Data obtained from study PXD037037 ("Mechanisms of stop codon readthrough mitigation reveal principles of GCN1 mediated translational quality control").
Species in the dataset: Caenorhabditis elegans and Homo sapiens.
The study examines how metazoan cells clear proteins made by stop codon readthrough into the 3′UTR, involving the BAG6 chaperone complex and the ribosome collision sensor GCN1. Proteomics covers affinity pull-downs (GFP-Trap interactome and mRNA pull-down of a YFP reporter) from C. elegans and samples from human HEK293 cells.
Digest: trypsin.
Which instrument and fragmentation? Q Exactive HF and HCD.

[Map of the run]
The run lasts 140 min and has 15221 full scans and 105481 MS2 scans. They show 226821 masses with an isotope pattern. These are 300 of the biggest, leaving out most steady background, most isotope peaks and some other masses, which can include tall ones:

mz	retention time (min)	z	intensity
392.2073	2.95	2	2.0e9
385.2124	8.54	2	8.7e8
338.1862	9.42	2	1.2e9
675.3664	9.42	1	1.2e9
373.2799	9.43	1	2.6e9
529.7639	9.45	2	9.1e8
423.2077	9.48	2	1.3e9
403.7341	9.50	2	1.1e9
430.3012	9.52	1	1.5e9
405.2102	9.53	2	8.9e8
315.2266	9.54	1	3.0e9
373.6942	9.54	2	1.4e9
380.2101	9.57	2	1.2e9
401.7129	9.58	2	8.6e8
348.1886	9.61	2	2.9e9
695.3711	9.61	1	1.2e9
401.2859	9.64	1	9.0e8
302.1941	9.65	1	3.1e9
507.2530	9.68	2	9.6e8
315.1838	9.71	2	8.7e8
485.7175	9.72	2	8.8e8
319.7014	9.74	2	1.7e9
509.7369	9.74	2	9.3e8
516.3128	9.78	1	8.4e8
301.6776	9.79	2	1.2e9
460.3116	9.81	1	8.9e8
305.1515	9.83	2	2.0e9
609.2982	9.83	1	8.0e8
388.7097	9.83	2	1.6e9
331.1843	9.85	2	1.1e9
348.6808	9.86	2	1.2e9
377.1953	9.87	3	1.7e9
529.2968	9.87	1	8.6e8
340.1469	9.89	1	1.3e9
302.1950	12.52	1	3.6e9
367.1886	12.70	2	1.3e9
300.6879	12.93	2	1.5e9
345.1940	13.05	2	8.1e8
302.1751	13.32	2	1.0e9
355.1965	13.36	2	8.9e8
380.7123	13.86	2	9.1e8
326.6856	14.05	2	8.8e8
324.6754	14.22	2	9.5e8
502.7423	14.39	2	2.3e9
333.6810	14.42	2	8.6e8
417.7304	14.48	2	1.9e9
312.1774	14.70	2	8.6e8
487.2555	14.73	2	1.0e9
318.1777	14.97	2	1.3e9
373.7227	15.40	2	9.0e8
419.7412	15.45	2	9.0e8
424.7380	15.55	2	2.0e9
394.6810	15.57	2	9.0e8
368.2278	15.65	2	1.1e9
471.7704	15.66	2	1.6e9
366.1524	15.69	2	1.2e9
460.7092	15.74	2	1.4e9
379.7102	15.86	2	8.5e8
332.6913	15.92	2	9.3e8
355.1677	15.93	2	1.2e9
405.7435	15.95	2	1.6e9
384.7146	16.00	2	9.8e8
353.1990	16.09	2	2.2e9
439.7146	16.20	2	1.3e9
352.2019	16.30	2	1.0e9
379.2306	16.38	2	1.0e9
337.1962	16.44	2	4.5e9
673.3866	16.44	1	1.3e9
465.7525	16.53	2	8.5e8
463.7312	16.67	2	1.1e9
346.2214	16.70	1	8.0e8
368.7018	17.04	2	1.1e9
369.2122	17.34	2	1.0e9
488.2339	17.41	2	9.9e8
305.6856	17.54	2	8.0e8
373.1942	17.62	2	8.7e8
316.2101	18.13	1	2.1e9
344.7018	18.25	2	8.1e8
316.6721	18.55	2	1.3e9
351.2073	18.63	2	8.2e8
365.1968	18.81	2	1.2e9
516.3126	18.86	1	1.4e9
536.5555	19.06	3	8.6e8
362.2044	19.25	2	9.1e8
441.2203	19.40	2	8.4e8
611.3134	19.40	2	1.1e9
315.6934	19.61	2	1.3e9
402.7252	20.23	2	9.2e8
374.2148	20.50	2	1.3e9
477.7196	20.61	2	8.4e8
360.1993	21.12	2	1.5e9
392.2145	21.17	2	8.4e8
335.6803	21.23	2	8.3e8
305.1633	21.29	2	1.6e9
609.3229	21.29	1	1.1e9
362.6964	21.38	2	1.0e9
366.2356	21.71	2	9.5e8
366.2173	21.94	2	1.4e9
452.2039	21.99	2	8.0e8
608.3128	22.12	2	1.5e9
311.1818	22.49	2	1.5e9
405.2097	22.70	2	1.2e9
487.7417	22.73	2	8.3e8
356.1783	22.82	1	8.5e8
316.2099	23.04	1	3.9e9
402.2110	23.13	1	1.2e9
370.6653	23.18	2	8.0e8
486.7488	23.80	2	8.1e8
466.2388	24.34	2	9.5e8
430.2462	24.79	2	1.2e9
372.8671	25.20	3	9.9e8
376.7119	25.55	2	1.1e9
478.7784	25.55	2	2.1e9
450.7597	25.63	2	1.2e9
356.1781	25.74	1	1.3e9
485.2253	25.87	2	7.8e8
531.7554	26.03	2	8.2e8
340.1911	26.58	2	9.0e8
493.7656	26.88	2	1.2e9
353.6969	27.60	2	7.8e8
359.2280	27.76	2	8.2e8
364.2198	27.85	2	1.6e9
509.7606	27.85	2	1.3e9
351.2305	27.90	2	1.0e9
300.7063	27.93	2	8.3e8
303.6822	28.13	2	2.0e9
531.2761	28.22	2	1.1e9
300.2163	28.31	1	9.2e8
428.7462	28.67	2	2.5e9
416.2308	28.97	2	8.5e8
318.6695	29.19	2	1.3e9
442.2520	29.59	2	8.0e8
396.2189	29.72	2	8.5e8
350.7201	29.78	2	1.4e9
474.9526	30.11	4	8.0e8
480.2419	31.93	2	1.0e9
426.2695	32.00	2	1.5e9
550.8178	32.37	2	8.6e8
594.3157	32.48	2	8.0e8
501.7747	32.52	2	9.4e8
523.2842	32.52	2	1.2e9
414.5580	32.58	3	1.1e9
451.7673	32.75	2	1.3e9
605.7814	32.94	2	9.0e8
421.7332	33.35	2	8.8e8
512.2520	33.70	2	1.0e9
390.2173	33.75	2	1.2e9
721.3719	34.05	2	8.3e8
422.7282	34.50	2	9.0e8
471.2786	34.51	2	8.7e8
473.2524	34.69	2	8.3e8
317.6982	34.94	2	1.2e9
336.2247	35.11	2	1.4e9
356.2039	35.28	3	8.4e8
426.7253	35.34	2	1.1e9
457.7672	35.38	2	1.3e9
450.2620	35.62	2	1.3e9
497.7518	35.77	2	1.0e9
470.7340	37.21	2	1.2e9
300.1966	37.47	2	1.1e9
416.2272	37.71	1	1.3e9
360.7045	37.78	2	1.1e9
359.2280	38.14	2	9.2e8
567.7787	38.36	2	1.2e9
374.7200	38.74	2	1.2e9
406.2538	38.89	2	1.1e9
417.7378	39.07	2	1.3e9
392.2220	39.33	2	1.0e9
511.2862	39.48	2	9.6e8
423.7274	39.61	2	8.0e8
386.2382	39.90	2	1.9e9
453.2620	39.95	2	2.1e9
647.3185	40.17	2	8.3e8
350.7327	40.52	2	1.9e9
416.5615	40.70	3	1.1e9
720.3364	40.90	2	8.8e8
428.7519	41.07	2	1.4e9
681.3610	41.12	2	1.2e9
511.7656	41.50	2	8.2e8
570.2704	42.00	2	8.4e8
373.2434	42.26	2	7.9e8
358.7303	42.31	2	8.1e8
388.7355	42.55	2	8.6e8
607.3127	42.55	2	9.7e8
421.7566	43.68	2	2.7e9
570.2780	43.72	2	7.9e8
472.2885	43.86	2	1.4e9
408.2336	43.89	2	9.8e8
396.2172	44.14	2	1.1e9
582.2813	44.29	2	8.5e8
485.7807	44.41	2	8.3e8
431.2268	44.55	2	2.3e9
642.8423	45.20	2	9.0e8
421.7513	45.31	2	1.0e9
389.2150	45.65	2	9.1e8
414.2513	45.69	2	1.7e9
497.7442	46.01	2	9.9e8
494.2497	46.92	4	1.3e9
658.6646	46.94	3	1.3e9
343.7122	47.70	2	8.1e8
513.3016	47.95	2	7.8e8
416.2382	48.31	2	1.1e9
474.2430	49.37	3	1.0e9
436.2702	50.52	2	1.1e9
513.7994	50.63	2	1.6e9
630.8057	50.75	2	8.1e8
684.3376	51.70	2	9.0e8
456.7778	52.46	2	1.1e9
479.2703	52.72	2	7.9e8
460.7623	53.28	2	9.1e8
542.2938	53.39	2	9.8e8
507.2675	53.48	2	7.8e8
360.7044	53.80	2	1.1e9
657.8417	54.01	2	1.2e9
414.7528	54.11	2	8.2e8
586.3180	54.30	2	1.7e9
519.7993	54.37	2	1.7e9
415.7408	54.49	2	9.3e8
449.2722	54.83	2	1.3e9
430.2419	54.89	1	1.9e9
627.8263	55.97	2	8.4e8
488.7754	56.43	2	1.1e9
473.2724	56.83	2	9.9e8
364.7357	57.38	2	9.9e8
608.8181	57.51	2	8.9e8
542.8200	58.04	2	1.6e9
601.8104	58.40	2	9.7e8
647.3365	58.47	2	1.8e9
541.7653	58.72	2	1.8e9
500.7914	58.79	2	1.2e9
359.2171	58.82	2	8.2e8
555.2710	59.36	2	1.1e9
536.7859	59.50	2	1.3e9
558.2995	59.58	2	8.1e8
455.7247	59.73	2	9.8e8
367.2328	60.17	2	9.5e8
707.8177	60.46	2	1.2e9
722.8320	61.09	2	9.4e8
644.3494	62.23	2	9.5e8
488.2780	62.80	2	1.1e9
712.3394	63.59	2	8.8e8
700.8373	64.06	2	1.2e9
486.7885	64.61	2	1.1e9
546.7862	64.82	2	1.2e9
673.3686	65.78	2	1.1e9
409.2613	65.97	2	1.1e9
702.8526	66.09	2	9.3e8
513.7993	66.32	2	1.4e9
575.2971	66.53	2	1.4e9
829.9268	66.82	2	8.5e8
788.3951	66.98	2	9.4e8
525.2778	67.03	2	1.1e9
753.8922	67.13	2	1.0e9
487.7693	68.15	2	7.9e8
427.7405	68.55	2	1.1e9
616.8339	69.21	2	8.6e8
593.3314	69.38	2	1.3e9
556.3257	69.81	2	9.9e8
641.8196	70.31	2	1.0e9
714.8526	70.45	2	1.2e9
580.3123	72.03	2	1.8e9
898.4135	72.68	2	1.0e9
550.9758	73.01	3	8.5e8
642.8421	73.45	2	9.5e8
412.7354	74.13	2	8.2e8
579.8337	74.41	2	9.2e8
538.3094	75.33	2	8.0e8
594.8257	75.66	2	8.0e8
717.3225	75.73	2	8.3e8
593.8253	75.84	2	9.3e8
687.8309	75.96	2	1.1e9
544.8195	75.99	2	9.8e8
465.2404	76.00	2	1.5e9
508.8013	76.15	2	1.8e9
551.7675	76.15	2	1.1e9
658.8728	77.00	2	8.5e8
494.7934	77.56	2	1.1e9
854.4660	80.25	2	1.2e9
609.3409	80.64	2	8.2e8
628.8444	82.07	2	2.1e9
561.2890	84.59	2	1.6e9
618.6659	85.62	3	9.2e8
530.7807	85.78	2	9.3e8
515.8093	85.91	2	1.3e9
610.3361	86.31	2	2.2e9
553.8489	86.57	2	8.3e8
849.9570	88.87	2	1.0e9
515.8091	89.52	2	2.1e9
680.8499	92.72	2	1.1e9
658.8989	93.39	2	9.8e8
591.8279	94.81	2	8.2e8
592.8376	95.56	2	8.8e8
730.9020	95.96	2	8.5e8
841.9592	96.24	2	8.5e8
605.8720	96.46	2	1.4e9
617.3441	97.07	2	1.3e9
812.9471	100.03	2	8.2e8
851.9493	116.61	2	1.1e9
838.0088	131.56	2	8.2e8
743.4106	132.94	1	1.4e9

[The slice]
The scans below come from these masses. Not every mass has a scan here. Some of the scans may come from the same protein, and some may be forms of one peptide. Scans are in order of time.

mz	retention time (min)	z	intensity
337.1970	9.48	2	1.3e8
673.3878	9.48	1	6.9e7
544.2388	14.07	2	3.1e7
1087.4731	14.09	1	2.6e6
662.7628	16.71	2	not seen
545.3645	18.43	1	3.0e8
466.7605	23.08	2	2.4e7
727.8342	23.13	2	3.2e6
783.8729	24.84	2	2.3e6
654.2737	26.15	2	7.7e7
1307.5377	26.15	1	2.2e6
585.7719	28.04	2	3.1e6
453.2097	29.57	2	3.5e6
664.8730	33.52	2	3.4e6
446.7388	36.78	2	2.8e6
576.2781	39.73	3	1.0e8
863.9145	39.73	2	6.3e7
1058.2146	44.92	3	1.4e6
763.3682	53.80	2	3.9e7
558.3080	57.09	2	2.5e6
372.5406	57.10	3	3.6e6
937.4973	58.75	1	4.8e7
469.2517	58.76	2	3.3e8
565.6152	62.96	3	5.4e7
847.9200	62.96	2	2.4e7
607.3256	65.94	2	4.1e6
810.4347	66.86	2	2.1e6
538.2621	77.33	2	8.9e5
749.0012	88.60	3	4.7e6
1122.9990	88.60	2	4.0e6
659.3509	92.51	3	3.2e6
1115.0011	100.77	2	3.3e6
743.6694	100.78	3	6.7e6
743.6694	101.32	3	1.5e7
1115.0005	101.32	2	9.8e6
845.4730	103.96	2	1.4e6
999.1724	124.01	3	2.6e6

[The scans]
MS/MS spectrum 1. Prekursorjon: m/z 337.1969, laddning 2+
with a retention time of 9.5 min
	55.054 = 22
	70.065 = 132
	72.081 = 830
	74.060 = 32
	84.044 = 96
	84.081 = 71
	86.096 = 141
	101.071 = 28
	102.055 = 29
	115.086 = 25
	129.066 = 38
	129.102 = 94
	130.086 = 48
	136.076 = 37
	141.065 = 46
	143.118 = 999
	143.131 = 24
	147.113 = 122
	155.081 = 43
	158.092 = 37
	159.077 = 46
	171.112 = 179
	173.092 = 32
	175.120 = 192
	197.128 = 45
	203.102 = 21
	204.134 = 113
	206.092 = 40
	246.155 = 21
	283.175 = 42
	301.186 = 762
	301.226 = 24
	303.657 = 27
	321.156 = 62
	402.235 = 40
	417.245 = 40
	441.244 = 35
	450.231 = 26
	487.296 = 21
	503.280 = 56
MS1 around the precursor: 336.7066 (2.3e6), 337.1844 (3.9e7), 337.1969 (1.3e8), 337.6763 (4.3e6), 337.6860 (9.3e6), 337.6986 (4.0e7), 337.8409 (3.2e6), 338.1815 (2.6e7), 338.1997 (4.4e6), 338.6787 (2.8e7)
Best candidate: AVTTPGK
Probability: 0.98
Fragment matches:
143.118: a2
72.081: Imm-V
301.186: y3
171.112: b2
70.065: Imm-P
147.113: y1
204.134: y2
129.102: y1-H2O
84.081: Imm-K-NH3
503.280: y5
130.086: y1-NH3
155.081: int. PG
283.175: y3-H2O
402.235: y4
74.060: Imm-T
203.102: int. TT

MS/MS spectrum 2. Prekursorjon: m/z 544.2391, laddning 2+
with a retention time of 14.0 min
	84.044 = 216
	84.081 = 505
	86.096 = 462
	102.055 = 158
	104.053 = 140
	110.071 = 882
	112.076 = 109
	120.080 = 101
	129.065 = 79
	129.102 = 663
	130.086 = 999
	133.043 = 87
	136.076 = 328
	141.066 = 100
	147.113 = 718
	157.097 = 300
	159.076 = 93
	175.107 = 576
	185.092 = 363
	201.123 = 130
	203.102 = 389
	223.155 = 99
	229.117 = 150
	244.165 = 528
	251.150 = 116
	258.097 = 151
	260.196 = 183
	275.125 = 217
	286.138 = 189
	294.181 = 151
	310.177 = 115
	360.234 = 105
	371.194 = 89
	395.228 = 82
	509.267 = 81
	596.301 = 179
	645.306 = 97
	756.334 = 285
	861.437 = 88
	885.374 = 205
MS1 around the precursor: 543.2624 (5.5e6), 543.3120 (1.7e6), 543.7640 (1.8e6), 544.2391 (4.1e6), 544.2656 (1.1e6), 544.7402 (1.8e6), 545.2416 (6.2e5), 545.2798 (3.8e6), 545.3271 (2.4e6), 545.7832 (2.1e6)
Best candidate: TTEC(cam)SNTFK
Probability: 0.99
Fragment matches:
130.086: y1-NH3
147.113: y1
129.102: y1-H2O
175.107: a2
84.081: Imm-K-NH3
203.102: b2
185.092: b2-H2O
756.334: y6
84.044: Imm-E-H2O
885.374: y7
596.301: y5
102.055: Imm-E
294.181: y2
120.080: Imm-F
133.043: Imm-C(cam)
395.228: y3
509.267: y4

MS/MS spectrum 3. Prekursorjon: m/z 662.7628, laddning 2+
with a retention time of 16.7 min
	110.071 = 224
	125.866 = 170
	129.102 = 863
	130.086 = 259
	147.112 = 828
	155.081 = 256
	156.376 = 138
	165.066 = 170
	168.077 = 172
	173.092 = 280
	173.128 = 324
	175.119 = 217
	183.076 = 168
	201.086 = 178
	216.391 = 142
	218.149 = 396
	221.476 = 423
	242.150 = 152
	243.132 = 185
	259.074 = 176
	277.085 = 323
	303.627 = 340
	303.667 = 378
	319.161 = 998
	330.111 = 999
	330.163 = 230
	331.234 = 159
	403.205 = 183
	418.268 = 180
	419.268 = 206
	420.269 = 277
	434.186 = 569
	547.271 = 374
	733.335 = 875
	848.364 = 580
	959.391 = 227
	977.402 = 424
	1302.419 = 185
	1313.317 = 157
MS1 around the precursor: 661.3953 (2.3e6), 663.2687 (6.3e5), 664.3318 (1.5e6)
Best candidate: EAM(ox)EDGEIDGN(deam)K
Probability: 0.98
Fragment matches:
330.111: b3-H2O
319.161: y3
733.335: y7
129.102: y1-H2O
147.112: y1
848.364: y8
434.186: y4
977.402: y9
547.271: y5
277.085: int. M(ox)E
173.092: a2
130.086: y1-NH3
959.391: y9-H2O
243.132: int. EI
201.086: b2
259.074: int. M(ox)E-H2O
183.076: b2-H2O

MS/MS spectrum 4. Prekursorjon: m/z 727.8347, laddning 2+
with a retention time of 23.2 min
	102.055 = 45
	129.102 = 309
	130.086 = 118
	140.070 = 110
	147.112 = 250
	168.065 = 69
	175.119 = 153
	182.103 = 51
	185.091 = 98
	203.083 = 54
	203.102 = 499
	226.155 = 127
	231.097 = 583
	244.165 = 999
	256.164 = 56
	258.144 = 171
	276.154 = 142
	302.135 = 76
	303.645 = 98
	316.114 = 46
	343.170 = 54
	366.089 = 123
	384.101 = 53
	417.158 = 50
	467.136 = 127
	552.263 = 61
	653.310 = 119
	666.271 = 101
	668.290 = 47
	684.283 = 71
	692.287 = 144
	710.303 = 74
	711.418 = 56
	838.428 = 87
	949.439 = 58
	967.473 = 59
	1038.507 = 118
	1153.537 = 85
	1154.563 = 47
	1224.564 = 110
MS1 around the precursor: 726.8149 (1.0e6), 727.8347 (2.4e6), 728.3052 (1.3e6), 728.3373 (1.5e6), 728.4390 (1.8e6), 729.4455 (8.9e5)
Best candidate: TEADAEK(cam)TFEEK
Probability: 0.75
Fragment matches:
231.097: b2
203.102: a2
129.102: y1-H2O
147.112: y1
258.144: y2-H2O
276.154: y2
653.310: y5
130.086: y1-NH3
1038.507: y8
1224.564: y10
838.428: y6
1153.537: y9
302.135: b3
552.263: y4
967.473: y7
417.158: b4
316.114: int. EAD
102.055: Imm-E

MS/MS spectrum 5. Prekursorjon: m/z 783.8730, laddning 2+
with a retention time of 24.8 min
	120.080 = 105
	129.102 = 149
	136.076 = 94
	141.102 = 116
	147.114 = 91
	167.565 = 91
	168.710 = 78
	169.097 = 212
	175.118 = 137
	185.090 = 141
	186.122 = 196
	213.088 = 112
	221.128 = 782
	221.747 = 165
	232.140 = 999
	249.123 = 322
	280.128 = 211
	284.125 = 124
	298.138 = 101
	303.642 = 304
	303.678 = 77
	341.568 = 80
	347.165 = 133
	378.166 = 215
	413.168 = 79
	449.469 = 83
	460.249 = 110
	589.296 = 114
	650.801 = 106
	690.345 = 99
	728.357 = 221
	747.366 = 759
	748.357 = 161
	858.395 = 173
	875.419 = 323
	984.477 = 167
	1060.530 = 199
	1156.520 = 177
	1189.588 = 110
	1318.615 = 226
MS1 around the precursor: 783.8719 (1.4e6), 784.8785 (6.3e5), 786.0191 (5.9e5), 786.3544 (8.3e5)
Best candidate: TFEEK(cam)QGTEIDGR
Probability: 0.75
Fragment matches:
232.140: y2
221.128: a2
747.366: y7
875.419: y8
249.123: b2
1318.615: y11
378.166: b3
1060.530: y9
858.395: y8-NH3
175.118: y1
347.165: y3
589.296: y5
460.249: y4
1189.588: y10
650.801: y11-H2O++
120.080: Imm-F
690.345: y6

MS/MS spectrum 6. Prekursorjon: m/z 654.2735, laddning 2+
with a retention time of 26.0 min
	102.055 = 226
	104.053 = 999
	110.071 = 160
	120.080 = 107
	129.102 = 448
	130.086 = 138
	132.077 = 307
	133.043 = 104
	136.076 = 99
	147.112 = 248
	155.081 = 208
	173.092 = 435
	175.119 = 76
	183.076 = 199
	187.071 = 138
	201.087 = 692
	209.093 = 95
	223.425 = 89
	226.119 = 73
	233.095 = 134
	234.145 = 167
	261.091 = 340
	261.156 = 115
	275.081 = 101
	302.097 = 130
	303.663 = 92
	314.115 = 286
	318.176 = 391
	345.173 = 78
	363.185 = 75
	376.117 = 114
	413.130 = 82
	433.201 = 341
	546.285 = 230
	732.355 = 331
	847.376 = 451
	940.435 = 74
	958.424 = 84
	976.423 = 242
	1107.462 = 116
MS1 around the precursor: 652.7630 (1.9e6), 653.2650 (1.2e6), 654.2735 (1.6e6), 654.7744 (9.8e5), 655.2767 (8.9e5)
Best candidate: EAMEDGEIDGNK
Probability: 0.99
Fragment matches:
104.053: Imm-M
201.087: b2
847.376: y8
129.102: y1-H2O
173.092: a2
318.176: y3
433.201: y4
261.091: int. ME
732.355: y7
314.115: b3-H2O
147.112: y1
976.423: y9
546.285: y5
102.055: a1
183.076: b2-H2O
187.071: int. GE
130.086: y1-NH3
233.095: int. ME-CO
302.097: int. EDG
1107.462: y10
261.156: y2
376.117: int. MED
958.424: y9-H2O

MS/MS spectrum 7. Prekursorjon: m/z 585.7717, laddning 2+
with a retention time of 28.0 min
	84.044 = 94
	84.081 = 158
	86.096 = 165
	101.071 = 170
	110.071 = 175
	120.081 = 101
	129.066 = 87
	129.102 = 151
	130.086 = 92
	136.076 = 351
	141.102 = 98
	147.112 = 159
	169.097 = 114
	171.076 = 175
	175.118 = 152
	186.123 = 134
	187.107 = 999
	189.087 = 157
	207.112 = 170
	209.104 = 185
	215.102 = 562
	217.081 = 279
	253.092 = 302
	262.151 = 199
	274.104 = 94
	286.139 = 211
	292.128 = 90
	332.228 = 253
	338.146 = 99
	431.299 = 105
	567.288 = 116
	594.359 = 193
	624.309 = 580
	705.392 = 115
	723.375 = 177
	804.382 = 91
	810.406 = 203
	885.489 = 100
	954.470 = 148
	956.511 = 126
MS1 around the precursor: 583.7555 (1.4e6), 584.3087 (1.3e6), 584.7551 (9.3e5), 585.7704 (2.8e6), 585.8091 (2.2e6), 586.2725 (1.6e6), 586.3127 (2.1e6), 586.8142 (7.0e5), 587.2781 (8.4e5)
Best candidate: TDGSSVGGTFSR
Probability: 0.99
Fragment matches:
624.309: y6
217.081: b2
810.406: y8
262.151: y2
723.375: y7
189.087: a2
175.118: y1
954.470: y10
567.288: y5
120.081: Imm-F
274.104: b3

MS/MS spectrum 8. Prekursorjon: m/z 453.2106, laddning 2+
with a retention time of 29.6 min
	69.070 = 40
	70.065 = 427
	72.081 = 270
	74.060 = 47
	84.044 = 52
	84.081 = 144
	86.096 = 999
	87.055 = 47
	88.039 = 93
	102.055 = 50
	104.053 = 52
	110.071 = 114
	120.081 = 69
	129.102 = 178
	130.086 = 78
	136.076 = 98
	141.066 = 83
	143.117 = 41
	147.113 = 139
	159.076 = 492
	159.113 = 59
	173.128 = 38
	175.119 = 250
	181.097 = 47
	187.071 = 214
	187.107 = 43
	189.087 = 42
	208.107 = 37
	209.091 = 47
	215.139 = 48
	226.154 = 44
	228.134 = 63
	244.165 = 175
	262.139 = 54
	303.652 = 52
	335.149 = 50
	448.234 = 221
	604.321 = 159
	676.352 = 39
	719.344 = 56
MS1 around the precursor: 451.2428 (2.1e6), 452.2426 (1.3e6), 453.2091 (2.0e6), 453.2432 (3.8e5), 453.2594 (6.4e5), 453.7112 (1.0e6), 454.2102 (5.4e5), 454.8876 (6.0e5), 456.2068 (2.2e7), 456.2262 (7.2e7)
Best candidate: DADGVLC(cam)R
Probability: 0.99
Fragment matches:
86.096: Imm-L/I
159.076: a2
72.081: Imm-V
175.119: y1
448.234: y3
187.071: b2
604.321: y5
88.039: a1
719.344: y6
335.149: y2

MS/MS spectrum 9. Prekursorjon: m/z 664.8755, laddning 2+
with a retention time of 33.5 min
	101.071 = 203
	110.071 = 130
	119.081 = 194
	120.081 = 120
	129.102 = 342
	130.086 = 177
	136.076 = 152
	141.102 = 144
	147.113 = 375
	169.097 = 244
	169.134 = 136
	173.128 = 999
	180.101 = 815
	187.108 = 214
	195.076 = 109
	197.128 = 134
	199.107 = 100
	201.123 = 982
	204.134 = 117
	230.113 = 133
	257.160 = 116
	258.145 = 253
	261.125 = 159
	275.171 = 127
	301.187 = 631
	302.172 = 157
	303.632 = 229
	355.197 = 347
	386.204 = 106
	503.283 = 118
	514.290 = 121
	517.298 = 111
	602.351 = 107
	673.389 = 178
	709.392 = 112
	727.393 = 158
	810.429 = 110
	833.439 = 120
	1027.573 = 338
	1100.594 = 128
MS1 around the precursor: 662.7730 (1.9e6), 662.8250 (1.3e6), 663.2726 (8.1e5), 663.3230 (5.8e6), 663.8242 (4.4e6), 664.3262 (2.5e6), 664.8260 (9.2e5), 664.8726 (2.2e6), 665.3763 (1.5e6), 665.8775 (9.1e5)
Compared with scan 1, the neutral mass is about 655.36 Da heavier. Recurring here: scan 1's y1, y2, y3 and y5.
Best candidate: TVTPAK(cm)AVTTPGK
Probability: 0.70
Fragment matches:
173.128: a2
201.123: b2
301.187: y3
147.113: y1
355.197: b7-H2O++
129.102: y1-H2O
1027.573: y10
258.145: int. AK(cm)
169.097: int. PA
187.108: y2-NH3
673.389: y7
130.086: y1-NH3
727.393: b7
302.172: b3
141.102: int. PA-CO
514.290: y10++
503.283: y5
204.134: y2
709.392: b7-H2O
602.351: y6
199.107: int. TP

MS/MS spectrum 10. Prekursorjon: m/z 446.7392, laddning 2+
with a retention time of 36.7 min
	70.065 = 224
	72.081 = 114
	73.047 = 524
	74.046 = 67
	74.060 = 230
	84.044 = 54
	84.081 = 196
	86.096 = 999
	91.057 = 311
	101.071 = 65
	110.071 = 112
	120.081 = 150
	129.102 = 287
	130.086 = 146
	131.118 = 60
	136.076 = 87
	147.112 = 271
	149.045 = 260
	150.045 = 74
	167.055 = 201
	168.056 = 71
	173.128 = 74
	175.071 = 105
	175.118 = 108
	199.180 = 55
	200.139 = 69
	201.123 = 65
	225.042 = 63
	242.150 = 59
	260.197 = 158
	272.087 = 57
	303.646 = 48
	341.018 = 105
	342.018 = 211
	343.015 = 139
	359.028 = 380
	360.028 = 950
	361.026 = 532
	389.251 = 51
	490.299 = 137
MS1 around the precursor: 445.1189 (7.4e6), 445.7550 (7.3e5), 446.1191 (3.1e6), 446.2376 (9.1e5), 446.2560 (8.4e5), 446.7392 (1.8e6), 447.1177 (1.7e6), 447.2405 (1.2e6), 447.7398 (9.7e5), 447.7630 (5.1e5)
Best candidate: DSSLTLTR
Probability: 0.90
Fragment matches:
86.096: Imm-L/I
74.060: Imm-T
490.299: y4
175.118: y1
175.071: a2
272.087: b3-H2O
389.251: y3

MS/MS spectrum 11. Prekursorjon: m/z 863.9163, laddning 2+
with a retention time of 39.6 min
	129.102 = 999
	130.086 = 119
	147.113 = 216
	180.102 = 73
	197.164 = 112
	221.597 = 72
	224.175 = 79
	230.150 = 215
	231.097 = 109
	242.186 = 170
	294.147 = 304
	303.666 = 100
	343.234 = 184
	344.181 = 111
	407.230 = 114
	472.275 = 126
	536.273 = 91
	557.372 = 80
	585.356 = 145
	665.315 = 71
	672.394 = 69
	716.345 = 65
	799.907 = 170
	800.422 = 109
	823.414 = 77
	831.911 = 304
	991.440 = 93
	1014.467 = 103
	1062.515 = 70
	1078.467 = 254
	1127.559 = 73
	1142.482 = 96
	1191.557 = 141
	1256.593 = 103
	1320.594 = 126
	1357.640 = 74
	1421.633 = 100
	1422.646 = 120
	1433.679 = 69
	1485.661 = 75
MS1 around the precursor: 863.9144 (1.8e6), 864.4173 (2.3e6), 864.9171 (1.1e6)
Best candidate: KLTELSM(ox)QDEELM(ox)K
Probability: 0.99
Fragment matches:
129.102: y1-H2O
831.911: parent-CH4SO++
294.147: y2
1078.467: y9-CH4SO
147.113: y1
230.150: y2-CH4SO
343.234: b3
242.186: b2
585.356: b5
1191.557: b10
472.275: b4
1320.594: b11
130.086: y1-NH3
407.230: y3
344.181: int. LTE
1256.593: b11-CH4SO
1142.482: y9
991.440: y8-CH4SO
536.273: y4
224.175: b2-H2O
1485.661: y12
1127.559: b10-CH4SO
665.315: y5
1062.515: b9
672.394: b6
1433.679: b12
716.345: y6-CH4SO

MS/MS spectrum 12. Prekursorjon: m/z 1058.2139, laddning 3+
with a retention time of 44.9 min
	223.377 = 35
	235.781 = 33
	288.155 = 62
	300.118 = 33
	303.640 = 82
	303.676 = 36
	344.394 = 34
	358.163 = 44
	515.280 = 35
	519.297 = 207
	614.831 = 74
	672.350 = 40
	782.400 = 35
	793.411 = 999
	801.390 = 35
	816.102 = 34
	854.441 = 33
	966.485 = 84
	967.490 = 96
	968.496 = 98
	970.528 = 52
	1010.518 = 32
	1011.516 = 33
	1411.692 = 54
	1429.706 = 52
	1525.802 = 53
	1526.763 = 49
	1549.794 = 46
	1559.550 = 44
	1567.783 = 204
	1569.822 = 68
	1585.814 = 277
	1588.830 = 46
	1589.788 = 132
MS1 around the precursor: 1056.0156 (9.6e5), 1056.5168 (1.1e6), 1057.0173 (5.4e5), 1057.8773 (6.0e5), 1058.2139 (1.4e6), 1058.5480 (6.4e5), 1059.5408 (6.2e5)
Best candidate: no confident match

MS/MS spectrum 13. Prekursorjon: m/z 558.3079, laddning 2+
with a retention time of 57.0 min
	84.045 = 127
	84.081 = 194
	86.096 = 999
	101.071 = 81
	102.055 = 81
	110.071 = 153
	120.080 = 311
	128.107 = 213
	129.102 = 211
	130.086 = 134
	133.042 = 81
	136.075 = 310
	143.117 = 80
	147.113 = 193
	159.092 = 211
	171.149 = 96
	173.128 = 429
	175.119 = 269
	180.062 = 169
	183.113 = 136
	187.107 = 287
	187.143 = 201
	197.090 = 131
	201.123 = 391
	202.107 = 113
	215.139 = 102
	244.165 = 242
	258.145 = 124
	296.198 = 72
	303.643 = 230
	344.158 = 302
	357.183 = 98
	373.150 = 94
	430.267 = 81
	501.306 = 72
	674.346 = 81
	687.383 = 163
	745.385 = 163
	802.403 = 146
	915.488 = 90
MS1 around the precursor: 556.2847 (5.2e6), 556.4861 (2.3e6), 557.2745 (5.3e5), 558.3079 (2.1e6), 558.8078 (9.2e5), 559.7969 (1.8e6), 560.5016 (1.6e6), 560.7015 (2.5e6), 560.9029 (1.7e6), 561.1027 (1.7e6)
Best candidate: VTLDWAK(cm)PK
Probability: 0.75
Fragment matches:
86.096: Imm-L/I
173.128: a2
201.123: b2
244.165: y2
129.102: y1-H2O
159.092: Imm-W
187.143: int. TL-CO
84.081: Imm-K-NH3
147.113: y1
687.383: y5
802.403: y6
183.113: b2-H2O
130.086: y1-NH3
258.145: int. AK(cm)
215.139: int. TL
373.150: int. DWA
915.488: y7
430.267: y3
296.198: b3-H2O
501.306: y4

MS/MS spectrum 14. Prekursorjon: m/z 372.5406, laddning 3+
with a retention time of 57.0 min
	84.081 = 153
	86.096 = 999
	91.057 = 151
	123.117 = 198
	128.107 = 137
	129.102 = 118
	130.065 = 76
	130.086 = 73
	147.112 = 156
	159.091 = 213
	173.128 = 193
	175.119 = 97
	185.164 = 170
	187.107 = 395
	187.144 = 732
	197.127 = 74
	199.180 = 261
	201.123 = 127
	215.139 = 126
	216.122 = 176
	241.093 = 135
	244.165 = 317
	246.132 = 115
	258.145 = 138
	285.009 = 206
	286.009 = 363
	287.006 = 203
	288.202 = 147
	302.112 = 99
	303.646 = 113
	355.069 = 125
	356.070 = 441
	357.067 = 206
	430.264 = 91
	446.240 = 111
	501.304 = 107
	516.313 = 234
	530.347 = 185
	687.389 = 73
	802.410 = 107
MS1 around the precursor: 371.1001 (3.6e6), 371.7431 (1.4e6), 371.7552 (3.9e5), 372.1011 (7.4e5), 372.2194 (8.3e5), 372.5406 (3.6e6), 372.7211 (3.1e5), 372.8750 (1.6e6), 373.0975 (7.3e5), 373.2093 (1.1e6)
Best candidate: VTLDWAK(cm)PK
Probability: 0.75
Fragment matches:
86.096: Imm-L/I
244.165: y2
159.091: Imm-W
173.128: a2
147.112: y1
84.081: Imm-K-NH3
201.123: b2
129.102: y1-H2O
802.410: y6
501.304: y4
430.264: y3
687.389: y5
130.086: y1-NH3

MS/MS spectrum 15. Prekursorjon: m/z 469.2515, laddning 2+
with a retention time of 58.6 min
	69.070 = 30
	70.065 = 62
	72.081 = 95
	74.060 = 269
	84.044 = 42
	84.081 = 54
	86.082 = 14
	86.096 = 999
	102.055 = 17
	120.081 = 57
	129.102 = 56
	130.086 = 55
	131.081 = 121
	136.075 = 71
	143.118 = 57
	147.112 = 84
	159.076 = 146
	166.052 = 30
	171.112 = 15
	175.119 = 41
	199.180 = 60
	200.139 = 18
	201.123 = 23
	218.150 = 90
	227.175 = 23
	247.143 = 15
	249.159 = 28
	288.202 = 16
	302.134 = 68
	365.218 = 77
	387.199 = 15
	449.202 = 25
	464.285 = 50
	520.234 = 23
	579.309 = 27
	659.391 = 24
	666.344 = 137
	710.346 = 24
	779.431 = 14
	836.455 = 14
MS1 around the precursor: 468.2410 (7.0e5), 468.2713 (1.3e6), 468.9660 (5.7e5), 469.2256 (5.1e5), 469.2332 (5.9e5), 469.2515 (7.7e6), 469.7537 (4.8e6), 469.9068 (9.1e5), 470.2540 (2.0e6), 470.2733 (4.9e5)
Best candidate: TGISDVFAK
Probability: 0.99
Fragment matches:
86.096: Imm-L/I
74.060: a1
159.076: b2
666.344: y6
131.081: a2
72.081: Imm-V
218.150: y2
147.112: y1
365.218: y3
302.134: int. SDV
143.118: int. GI-CO
120.081: Imm-F
129.102: y1-H2O
130.086: y1-NH3
84.081: Imm-K-NH3
464.285: y4
579.309: y5
449.202: int. SDVF
201.123: y2-NH3
200.139: y2-H2O
247.143: int. VF
171.112: int. GI
779.431: y7
836.455: y8

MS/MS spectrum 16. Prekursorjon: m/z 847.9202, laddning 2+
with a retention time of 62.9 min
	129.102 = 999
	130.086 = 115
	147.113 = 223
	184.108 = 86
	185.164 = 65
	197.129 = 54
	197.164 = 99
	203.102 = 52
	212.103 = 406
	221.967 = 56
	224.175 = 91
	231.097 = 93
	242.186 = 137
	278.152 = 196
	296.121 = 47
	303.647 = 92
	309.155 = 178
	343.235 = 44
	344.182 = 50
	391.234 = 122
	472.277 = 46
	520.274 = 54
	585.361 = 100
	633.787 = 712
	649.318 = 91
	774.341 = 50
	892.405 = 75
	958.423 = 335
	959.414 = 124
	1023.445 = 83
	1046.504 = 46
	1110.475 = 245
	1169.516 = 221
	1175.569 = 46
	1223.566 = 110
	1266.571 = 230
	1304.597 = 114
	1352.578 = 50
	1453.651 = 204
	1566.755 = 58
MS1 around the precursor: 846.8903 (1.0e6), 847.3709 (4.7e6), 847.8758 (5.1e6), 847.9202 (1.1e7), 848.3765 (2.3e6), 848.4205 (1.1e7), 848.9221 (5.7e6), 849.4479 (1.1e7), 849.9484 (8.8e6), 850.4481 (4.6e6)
Compared with scan 11, the neutral mass is about 31.99 Da lighter. The peaks in common include that scan's b2, b3, b4, b5 and y1. Moved by the same mass: scan 11's y9 to 1110.475, y12 to 1453.651.
Best candidate: KLTELSMQDEELMK
Probability: 0.99
Fragment matches:
129.102: y1-H2O
1110.475: y9
147.113: y1
1453.651: y12
278.152: y2
242.186: b2
391.234: y3
130.086: y1-NH3
1304.597: b11
1223.566: y10
585.361: b5
224.175: b2-H2O
649.318: y5
1023.445: y8
892.405: y7
1566.755: y13
520.274: y4
344.182: int. LTE
1175.569: b10
472.277: b4
1046.504: b9
343.235: b3

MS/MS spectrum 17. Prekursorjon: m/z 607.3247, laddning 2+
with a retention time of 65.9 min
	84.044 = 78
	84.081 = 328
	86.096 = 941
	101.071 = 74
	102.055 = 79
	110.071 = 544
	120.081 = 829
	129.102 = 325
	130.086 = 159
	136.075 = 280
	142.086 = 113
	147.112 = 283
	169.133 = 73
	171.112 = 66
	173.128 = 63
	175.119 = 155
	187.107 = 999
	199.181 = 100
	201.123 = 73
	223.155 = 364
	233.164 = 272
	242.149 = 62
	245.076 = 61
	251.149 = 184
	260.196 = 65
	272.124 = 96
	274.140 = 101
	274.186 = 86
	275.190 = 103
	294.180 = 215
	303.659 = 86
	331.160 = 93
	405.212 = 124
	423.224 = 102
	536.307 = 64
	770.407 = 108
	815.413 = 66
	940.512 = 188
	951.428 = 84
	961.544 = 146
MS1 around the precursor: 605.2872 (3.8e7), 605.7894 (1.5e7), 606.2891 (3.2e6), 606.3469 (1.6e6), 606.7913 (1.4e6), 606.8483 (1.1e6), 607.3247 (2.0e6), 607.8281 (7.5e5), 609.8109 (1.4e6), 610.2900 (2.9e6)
Best candidate: SK(cm)GIAYIEFK
Probability: 0.75
Fragment matches:
86.096: Imm-L/I
120.081: Imm-F
84.081: Imm-K-NH3
129.102: y1-H2O
147.112: y1
136.075: Imm-Y
294.180: y2
940.512: y8
130.086: y1-NH3
405.212: y3-H2O
770.407: y6
423.224: y3
274.140: b2
331.160: b3
102.055: Imm-E
84.044: Imm-E-H2O
171.112: int. GI
536.307: y4
242.149: int. GIA

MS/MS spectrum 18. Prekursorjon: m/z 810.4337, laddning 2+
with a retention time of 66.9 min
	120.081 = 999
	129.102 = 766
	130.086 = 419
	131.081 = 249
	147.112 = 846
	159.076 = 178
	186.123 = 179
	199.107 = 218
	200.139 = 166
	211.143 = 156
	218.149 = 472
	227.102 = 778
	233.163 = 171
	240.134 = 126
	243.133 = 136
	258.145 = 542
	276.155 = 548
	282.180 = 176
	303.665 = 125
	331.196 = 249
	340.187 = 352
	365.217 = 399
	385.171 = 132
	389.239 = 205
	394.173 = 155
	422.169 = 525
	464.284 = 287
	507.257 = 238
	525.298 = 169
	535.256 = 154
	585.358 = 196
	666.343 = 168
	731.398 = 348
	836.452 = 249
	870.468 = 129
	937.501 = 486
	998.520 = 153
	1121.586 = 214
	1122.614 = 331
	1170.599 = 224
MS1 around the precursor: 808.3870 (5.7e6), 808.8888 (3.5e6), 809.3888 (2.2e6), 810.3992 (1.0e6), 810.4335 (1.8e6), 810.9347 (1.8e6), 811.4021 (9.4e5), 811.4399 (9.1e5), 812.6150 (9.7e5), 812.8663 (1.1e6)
Against scan 15, the neutral mass is about 682.36 Da heavier. Recurring here: scan 15's y1, y2, y3, y4, y6 and y8.
Best candidate: SAPELK(cam)TGISDVFAK
Probability: 0.75
Fragment matches:
120.081: Imm-F
147.112: y1
227.102: int. PE
129.102: y1-H2O
258.145: int. GIS
937.501: y9
218.149: y2
130.086: y1-NH3
365.217: y3
340.187: int. PEL
731.398: y13++
1122.614: y10
464.284: y4
131.081: a2
836.452: y8
199.107: int. PE-CO
159.076: b2
525.298: int. PELK(cam)
666.343: y6
200.139: y2-H2O
243.133: int. EL
385.171: b4
240.134: int. GIS-H2O

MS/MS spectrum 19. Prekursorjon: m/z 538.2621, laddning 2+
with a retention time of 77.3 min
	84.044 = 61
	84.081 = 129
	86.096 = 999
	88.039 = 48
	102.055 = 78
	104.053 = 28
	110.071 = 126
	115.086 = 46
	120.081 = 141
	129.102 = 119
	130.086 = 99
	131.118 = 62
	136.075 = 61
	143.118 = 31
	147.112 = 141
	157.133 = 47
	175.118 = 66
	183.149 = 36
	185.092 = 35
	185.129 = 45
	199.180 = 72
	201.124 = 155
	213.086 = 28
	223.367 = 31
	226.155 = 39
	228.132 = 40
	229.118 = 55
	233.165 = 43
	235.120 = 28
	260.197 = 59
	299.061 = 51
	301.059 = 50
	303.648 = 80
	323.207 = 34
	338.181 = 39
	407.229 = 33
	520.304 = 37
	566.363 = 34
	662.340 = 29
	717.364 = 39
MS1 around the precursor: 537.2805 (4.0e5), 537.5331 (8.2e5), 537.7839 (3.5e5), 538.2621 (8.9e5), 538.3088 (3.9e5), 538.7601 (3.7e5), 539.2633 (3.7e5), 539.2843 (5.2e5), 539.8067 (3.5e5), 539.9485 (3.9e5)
Best candidate: (pyro)-QTDPMIM(ox)LK
Probability: 0.75
Alternatives: (pyro)-QTDPM(ox)IMLK, 0.15
Fragment matches (first sequence):
86.096: Imm-L/I
147.112: y1
84.081: Imm-K-NH3
129.102: y1-H2O
130.086: y1-NH3
84.044: a1
260.197: y2
88.039: Imm-D
185.092: a2
407.229: y3
213.086: b2
104.053: Imm-M

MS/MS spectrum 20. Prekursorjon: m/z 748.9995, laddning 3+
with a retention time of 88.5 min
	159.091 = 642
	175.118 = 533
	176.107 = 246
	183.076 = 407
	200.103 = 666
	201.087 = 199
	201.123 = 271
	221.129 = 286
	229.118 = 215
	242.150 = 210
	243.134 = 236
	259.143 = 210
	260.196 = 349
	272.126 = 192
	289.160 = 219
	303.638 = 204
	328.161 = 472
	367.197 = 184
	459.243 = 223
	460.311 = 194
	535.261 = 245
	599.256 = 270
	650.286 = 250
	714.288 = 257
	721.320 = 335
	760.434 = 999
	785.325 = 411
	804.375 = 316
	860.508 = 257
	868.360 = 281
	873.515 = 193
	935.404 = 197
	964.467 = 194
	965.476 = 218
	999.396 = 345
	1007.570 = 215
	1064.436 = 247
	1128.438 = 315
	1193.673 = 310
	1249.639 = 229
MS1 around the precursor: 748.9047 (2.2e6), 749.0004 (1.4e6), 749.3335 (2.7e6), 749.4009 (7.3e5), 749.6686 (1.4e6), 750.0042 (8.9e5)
Best candidate: AQQLAAELEVEM(ox)MADM(ox)YNR
Probability: 0.50
Alternatives: AQQLAAELEVEMM(ox)ADM(ox)YNR, 0.40
Fragment matches (first sequence):
200.103: b2
175.118: y1
328.161: b3
785.325: y6
183.076: b2-NH3
999.396: y8-CH4SO
721.320: y6-CH4SO
1128.438: y9-CH4SO
599.256: y4
714.288: y5
650.286: y5-CH4SO
535.261: y4-CH4SO
289.160: y2
272.126: int. AAE

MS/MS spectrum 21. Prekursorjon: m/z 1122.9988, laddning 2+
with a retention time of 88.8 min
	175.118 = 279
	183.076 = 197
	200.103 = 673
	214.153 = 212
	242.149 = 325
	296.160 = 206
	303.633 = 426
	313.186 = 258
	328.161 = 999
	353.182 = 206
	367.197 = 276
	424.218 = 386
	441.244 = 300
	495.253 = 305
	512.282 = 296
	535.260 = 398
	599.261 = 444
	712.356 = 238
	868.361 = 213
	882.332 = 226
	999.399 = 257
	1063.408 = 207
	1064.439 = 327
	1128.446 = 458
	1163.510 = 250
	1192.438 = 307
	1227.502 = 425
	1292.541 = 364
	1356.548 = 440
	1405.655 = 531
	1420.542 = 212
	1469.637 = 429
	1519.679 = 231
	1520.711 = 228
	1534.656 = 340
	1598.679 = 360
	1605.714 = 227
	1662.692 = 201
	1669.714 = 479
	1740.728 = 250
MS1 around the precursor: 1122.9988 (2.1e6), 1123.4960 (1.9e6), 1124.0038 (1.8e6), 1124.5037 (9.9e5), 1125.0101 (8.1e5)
Best candidate: AQQLAAELEVEMM(ox)ADM(ox)YNR
Probability: 0.55
Alternatives: AQQLAAELEVEM(ox)MADM(ox)YNR, 0.40
Fragment matches (first sequence):
328.161: b3
200.103: b2
1669.714: y14-CH4SO
1128.446: y9-CH4SO
599.261: y4
1356.548: y11-CH4SO
1469.637: y12-CH4SO
1227.502: y10-CH4SO
535.260: y4-CH4SO
424.218: b4-NH3
1598.679: y13-CH4SO
1192.438: y9
495.253: b5-NH3
441.244: b4
512.282: b5
175.118: y1
313.186: int. QLA
999.399: y8-CH4SO
712.356: b7
868.361: y7-CH4SO
1420.542: y11
1063.408: y8
1662.692: y13
183.076: b2-NH3

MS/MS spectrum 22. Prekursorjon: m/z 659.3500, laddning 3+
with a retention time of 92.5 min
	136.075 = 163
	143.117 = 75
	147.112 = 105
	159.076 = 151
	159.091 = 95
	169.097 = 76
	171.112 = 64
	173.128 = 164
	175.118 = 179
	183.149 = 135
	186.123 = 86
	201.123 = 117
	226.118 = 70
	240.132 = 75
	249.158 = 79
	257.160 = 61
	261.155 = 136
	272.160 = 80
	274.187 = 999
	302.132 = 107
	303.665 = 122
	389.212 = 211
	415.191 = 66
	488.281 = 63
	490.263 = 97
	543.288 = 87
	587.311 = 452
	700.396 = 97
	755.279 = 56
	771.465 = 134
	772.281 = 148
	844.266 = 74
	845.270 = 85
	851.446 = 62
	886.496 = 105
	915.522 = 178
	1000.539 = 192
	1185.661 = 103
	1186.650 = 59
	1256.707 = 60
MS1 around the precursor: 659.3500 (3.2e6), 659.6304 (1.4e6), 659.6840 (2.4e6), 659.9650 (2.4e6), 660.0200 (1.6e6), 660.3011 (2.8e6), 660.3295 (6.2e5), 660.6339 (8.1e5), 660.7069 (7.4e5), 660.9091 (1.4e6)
Best candidate: TGISDVFAK(cam)NDLAVVDVR
Probability: 0.90
Fragment matches:
274.187: y2
389.212: y3
1000.539: y9
175.118: y1
173.128: int. IS-CO
159.076: b2
771.465: y7
201.123: int. IS
302.132: int. SDV
886.496: y8
1185.661: y10
272.160: b3
143.117: int. GI-CO
415.191: int. K(cam)ND
171.112: int. GI
488.281: y4
257.160: y2-NH3

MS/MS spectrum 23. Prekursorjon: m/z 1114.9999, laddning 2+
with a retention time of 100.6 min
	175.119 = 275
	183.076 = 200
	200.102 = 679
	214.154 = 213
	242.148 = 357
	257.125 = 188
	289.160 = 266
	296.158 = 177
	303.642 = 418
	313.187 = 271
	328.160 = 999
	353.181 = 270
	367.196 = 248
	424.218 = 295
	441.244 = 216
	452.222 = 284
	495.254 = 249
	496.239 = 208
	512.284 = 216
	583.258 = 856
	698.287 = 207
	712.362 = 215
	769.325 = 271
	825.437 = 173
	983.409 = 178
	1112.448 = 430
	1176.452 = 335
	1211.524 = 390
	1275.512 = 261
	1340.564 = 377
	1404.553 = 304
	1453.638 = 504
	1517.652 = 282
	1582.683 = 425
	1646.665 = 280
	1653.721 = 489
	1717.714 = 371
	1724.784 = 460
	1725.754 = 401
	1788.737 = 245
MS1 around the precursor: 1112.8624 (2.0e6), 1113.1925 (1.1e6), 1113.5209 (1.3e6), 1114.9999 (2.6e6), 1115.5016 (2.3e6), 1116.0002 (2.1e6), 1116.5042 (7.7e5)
Best candidate: AQQLAAELEVEM(ox)MADMYNR
Probability: 0.55
Alternatives: AQQLAAELEVEMM(ox)ADMYNR, 0.40
Fragment matches (first sequence):
328.160: b3
583.258: y4
200.102: b2
1453.638: y12-CH4SO
1653.721: y14-CH4SO
1112.448: y9-CH4SO
1582.683: y13-CH4SO
1717.714: y14
242.148: int. QL
1176.452: y9
1404.553: y11
424.218: b4-NH3
452.222: y3
1517.652: y12
1646.665: y13
175.119: y1
313.187: int. QLA
769.325: y6
289.160: y2
1275.512: y10
495.254: b5-NH3
1788.737: y15
512.284: b5
441.244: b4
712.362: b7
214.154: int. QL-CO
698.287: y5
183.076: b2-NH3
257.125: int. QQ
983.409: y8-CH4SO
825.437: b8

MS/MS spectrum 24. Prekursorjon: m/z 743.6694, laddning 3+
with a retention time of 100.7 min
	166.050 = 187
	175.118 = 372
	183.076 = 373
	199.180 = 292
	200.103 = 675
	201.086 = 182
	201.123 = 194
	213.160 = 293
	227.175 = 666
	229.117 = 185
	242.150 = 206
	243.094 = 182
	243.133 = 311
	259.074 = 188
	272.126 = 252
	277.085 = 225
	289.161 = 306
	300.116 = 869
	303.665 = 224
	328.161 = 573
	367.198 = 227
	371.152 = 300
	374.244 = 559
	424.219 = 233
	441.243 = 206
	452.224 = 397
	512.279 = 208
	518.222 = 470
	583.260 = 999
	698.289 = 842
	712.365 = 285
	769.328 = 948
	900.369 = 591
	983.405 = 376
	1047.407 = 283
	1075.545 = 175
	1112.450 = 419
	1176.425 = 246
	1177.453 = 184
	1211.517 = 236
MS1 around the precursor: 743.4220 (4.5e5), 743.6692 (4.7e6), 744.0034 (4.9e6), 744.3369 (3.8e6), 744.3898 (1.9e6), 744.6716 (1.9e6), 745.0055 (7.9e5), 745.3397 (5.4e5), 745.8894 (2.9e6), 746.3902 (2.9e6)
Best candidate: AQQLAAELEVEM(ox)MADMYNR
Probability: 0.98
Fragment matches:
583.260: y4
769.328: y6
698.289: y5
200.103: b2
900.369: y7
328.161: b3
1112.450: y9-CH4SO
452.224: y3
983.405: y8-CH4SO
183.076: b2-NH3
175.118: y1
243.133: int. EL
289.161: y2
712.365: b7
1047.407: y8
272.126: int. AAE
1211.517: y10-CH4SO
424.219: b4-NH3
277.085: int. EM(ox)
512.279: b5
441.243: b4
242.150: int. QL
201.123: int. EV-CO
259.074: int. EM(ox)-H2O
229.117: int. EV
201.086: int. AE

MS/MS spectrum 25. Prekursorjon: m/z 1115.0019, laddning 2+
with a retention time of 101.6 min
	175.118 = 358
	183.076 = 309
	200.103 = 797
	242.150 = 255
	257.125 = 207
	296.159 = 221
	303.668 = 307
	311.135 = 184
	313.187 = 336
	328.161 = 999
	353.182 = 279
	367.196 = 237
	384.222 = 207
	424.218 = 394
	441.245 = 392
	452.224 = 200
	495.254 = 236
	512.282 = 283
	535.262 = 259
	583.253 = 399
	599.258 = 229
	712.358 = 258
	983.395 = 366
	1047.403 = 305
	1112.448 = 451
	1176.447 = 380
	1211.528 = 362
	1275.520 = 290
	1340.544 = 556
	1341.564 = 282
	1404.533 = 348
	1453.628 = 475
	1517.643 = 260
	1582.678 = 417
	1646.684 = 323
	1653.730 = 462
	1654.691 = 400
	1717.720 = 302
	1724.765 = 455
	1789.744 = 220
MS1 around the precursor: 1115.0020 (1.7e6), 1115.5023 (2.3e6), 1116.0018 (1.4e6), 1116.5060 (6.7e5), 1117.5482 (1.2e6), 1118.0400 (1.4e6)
The same neutral mass as scan 24, in a different charge state. A modification may sit on another residue here, which would move the fragments between the two sites. The peaks in common include scan 24's b2, b3, b4, b5, b7, y1, y3 and y8.
Best candidate: AQQLAAELEVEMMADM(ox)YNR
Probability: 0.80
Alternatives: AQQLAAELEVEMM(ox)ADMYNR, 0.10; AQQLAAELEVEM(ox)MADMYNR, 0.05
Fragment matches (first sequence):
328.161: b3
200.103: b2
1653.730: y14-CH4SO
1724.765: y15-CH4SO
1112.448: y9-CH4SO
1582.678: y13-CH4SO
424.218: b4-NH3
441.245: b4
1176.447: y9
175.118: y1
313.187: int. QLA
1646.684: y13
183.076: b2-NH3
1047.403: y8
1717.720: y14
1275.520: y10
512.282: b5
1517.643: y12
535.262: y4-CH4SO
712.358: b7
242.150: int. QL
495.254: b5-NH3
599.258: y4
257.125: int. QQ
384.222: int. QLAA
452.224: y3
311.135: b3-NH3

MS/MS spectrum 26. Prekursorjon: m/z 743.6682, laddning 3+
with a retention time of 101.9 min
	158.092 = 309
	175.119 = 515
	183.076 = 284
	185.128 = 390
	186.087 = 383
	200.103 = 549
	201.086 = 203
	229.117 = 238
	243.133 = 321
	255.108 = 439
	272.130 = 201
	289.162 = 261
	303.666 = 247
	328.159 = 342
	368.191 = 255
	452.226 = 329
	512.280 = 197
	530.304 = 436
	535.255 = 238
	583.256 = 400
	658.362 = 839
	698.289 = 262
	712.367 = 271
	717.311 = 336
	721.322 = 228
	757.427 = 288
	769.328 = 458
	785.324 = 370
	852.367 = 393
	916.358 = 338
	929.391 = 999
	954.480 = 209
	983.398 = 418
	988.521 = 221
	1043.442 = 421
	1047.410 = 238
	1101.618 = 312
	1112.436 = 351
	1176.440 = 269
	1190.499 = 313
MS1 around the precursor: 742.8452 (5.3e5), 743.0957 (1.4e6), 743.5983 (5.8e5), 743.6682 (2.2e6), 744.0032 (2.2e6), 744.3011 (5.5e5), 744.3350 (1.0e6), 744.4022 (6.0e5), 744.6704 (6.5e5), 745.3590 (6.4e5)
Same precursor as scan 24. A modification may sit on another residue here, which would move the fragments between the two sites. The peaks in common include scan 24's b7, y1, y2, y3, y4, y5, y6 and y8.
Best candidate: AQQLAAELEVEMM(ox)ADMYNR
Probability: 0.95
Fragment matches:
200.103: b2
175.119: y1
769.328: y6
983.398: y8-CH4SO
583.256: y4
852.367: y7-CH4SO
328.159: b3
916.358: y7
452.226: y3
158.092: y1-NH3
183.076: b2-NH3
712.367: b7
1176.440: y9
698.289: y5
289.162: y2
1047.410: y8
954.480: b9
272.130: y2-NH3
512.280: b5

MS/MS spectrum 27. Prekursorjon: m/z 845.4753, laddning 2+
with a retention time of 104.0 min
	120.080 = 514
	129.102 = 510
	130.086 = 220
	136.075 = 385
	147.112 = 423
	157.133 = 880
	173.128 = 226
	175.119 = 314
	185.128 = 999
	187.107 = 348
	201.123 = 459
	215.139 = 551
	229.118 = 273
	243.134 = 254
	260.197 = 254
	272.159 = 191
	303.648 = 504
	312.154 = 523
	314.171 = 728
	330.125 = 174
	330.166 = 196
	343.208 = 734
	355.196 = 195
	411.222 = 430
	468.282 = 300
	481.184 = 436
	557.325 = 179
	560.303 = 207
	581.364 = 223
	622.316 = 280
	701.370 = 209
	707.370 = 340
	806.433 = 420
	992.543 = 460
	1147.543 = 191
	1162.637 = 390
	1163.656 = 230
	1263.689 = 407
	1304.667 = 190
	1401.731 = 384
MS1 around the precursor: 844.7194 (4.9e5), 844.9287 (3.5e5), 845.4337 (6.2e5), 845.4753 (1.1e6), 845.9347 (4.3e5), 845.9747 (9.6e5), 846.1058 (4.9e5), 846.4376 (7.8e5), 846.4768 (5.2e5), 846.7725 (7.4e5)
Best candidate: ALELTGLK(cm)VFGNEIK
Probability: 0.75
Fragment matches:
185.128: b2
157.133: a2
314.171: b3
215.139: int. LT
120.080: Imm-F
129.102: y1-H2O
992.543: y8
147.112: y1
806.433: y7
1263.689: y11
1162.637: y10
707.370: y6
243.134: int. LE
260.197: y2
130.086: y1-NH3
560.303: y5
272.159: int. LTG

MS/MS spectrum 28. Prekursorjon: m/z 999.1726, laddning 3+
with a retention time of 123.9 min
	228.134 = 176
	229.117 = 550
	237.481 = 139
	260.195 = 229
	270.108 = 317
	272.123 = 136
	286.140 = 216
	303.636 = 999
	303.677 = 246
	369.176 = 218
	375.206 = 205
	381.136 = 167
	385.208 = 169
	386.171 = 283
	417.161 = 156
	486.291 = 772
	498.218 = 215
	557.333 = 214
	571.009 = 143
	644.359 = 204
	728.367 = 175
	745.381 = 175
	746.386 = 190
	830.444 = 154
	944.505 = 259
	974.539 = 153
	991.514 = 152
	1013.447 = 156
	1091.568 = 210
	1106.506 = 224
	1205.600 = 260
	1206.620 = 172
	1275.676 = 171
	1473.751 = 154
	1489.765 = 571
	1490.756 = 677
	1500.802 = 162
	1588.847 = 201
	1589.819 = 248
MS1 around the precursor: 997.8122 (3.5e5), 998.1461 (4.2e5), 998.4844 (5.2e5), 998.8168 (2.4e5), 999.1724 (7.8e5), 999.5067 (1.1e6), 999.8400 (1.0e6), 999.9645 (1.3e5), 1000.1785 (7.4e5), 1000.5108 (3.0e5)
Best candidate: VEGTEPTTAFNLFVGNLNFNK(cm)SAPELK
Probability: 0.40
Fragment matches:
486.291: y4
1490.756: y13 13C
1489.765: y13
229.117: b2
1205.600: y10
944.505: y8
260.195: y2
369.176: b4-H2O
286.140: b3
498.218: b5-H2O
557.333: y5
1091.568: y9
644.359: y6
1588.847: y14
228.134: int. NL
745.381: y13++
417.161: int. EGTE

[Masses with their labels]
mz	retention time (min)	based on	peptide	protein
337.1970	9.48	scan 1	AVTTPGK	NCL
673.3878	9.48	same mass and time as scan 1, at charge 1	AVTTPGK	NCL
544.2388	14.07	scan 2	TTEC(cam)SNTFK	SMU1
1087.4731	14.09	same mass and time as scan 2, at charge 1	TTEC(cam)SNTFK	SMU1
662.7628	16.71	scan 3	EAM(ox)EDGEIDGN(deam)K	NCL
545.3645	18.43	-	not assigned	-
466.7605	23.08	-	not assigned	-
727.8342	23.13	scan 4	TEADAEK(cam)TFEEK (uncertain)	NCL, if the peptide is right
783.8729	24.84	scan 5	TFEEK(cam)QGTEIDGR (uncertain)	NCL, if the peptide is right
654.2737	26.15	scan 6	EAMEDGEIDGNK	NCL
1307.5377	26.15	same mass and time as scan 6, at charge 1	EAMEDGEIDGNK	NCL
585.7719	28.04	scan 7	TDGSSVGGTFSR	LSM11
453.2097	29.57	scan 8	DADGVLC(cam)R	CCDC106
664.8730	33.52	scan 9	TVTPAK(cm)AVTTPGK (uncertain)	NCL, if the peptide is right
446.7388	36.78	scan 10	DSSLTLTR	LSM11
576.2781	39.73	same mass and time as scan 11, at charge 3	KLTELSM(ox)QDEELM(ox)K	TIMM10
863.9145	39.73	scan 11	KLTELSM(ox)QDEELM(ox)K	TIMM10
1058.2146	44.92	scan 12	not assigned	-
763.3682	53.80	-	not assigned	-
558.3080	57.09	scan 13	VTLDWAK(cm)PK (uncertain)	NCL, if the peptide is right
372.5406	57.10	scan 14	VTLDWAK(cm)PK (uncertain)	NCL, if the peptide is right
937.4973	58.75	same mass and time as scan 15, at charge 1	TGISDVFAK	NCL
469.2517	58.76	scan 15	TGISDVFAK	NCL
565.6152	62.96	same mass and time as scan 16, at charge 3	KLTELSMQDEELMK	TIMM10
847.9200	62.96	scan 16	KLTELSMQDEELMK	TIMM10
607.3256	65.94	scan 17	SK(cm)GIAYIEFK (uncertain)	NCL, if the peptide is right
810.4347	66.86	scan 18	SAPELK(cam)TGISDVFAK (uncertain)	NCL, if the peptide is right
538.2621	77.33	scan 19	(pyro)-QTDPMIM(ox)LK (site uncertain)	SMU1
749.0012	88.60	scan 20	AQQLAAELEVEM(ox)MADM(ox)YNR (site uncertain)	TIMM10
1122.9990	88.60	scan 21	AQQLAAELEVEMM(ox)ADM(ox)YNR (site uncertain)	TIMM10
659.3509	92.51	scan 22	TGISDVFAK(cam)NDLAVVDVR	NCL
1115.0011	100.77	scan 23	AQQLAAELEVEM(ox)MADMYNR (site uncertain)	TIMM10
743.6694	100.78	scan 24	AQQLAAELEVEM(ox)MADMYNR	TIMM10
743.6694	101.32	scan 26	AQQLAAELEVEMM(ox)ADMYNR	TIMM10
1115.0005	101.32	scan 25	AQQLAAELEVEMMADM(ox)YNR (site uncertain)	TIMM10
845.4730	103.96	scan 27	ALELTGLK(cm)VFGNEIK (uncertain)	NCL, if the peptide is right
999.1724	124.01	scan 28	VEGTEPTTAFNLFVGNLNFNK(cm)SAPELK (only a guess)	NCL, if the peptide is right

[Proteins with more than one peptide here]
- Scans 1, 3, 6, 15 and 22: 4 peptides of Nucleolin (NCL, P19338, Homo sapiens). These scans cover residues 103-109, 325-342 and 628-639 of its 710 residues. Scans 4, 5, 9, 13, 14, 17, 18, 27 and 28 may belong here too.
- Scans 2 and 19: 2 peptides of WD40 repeat-containing protein SMU1 (SMU1, Q2TAY7, Homo sapiens). These scans cover residues 99-107 and 380-388 of its 513 residues.
- Scans 7 and 10: 2 peptides of U7 snRNA-associated Sm-like protein LSm11 (LSM11, P83369, Homo sapiens). These scans cover residues 217-224 and 304-315 of its 360 residues.
- Scans 11, 16, 20, 21, 23, 24, 25 and 26: 2 peptides of Mitochondrial import inner membrane translocase subunit Tim10 (TIMM10, P62072, Homo sapiens). These scans cover residues 6-24 and 68-81 of its 90 residues.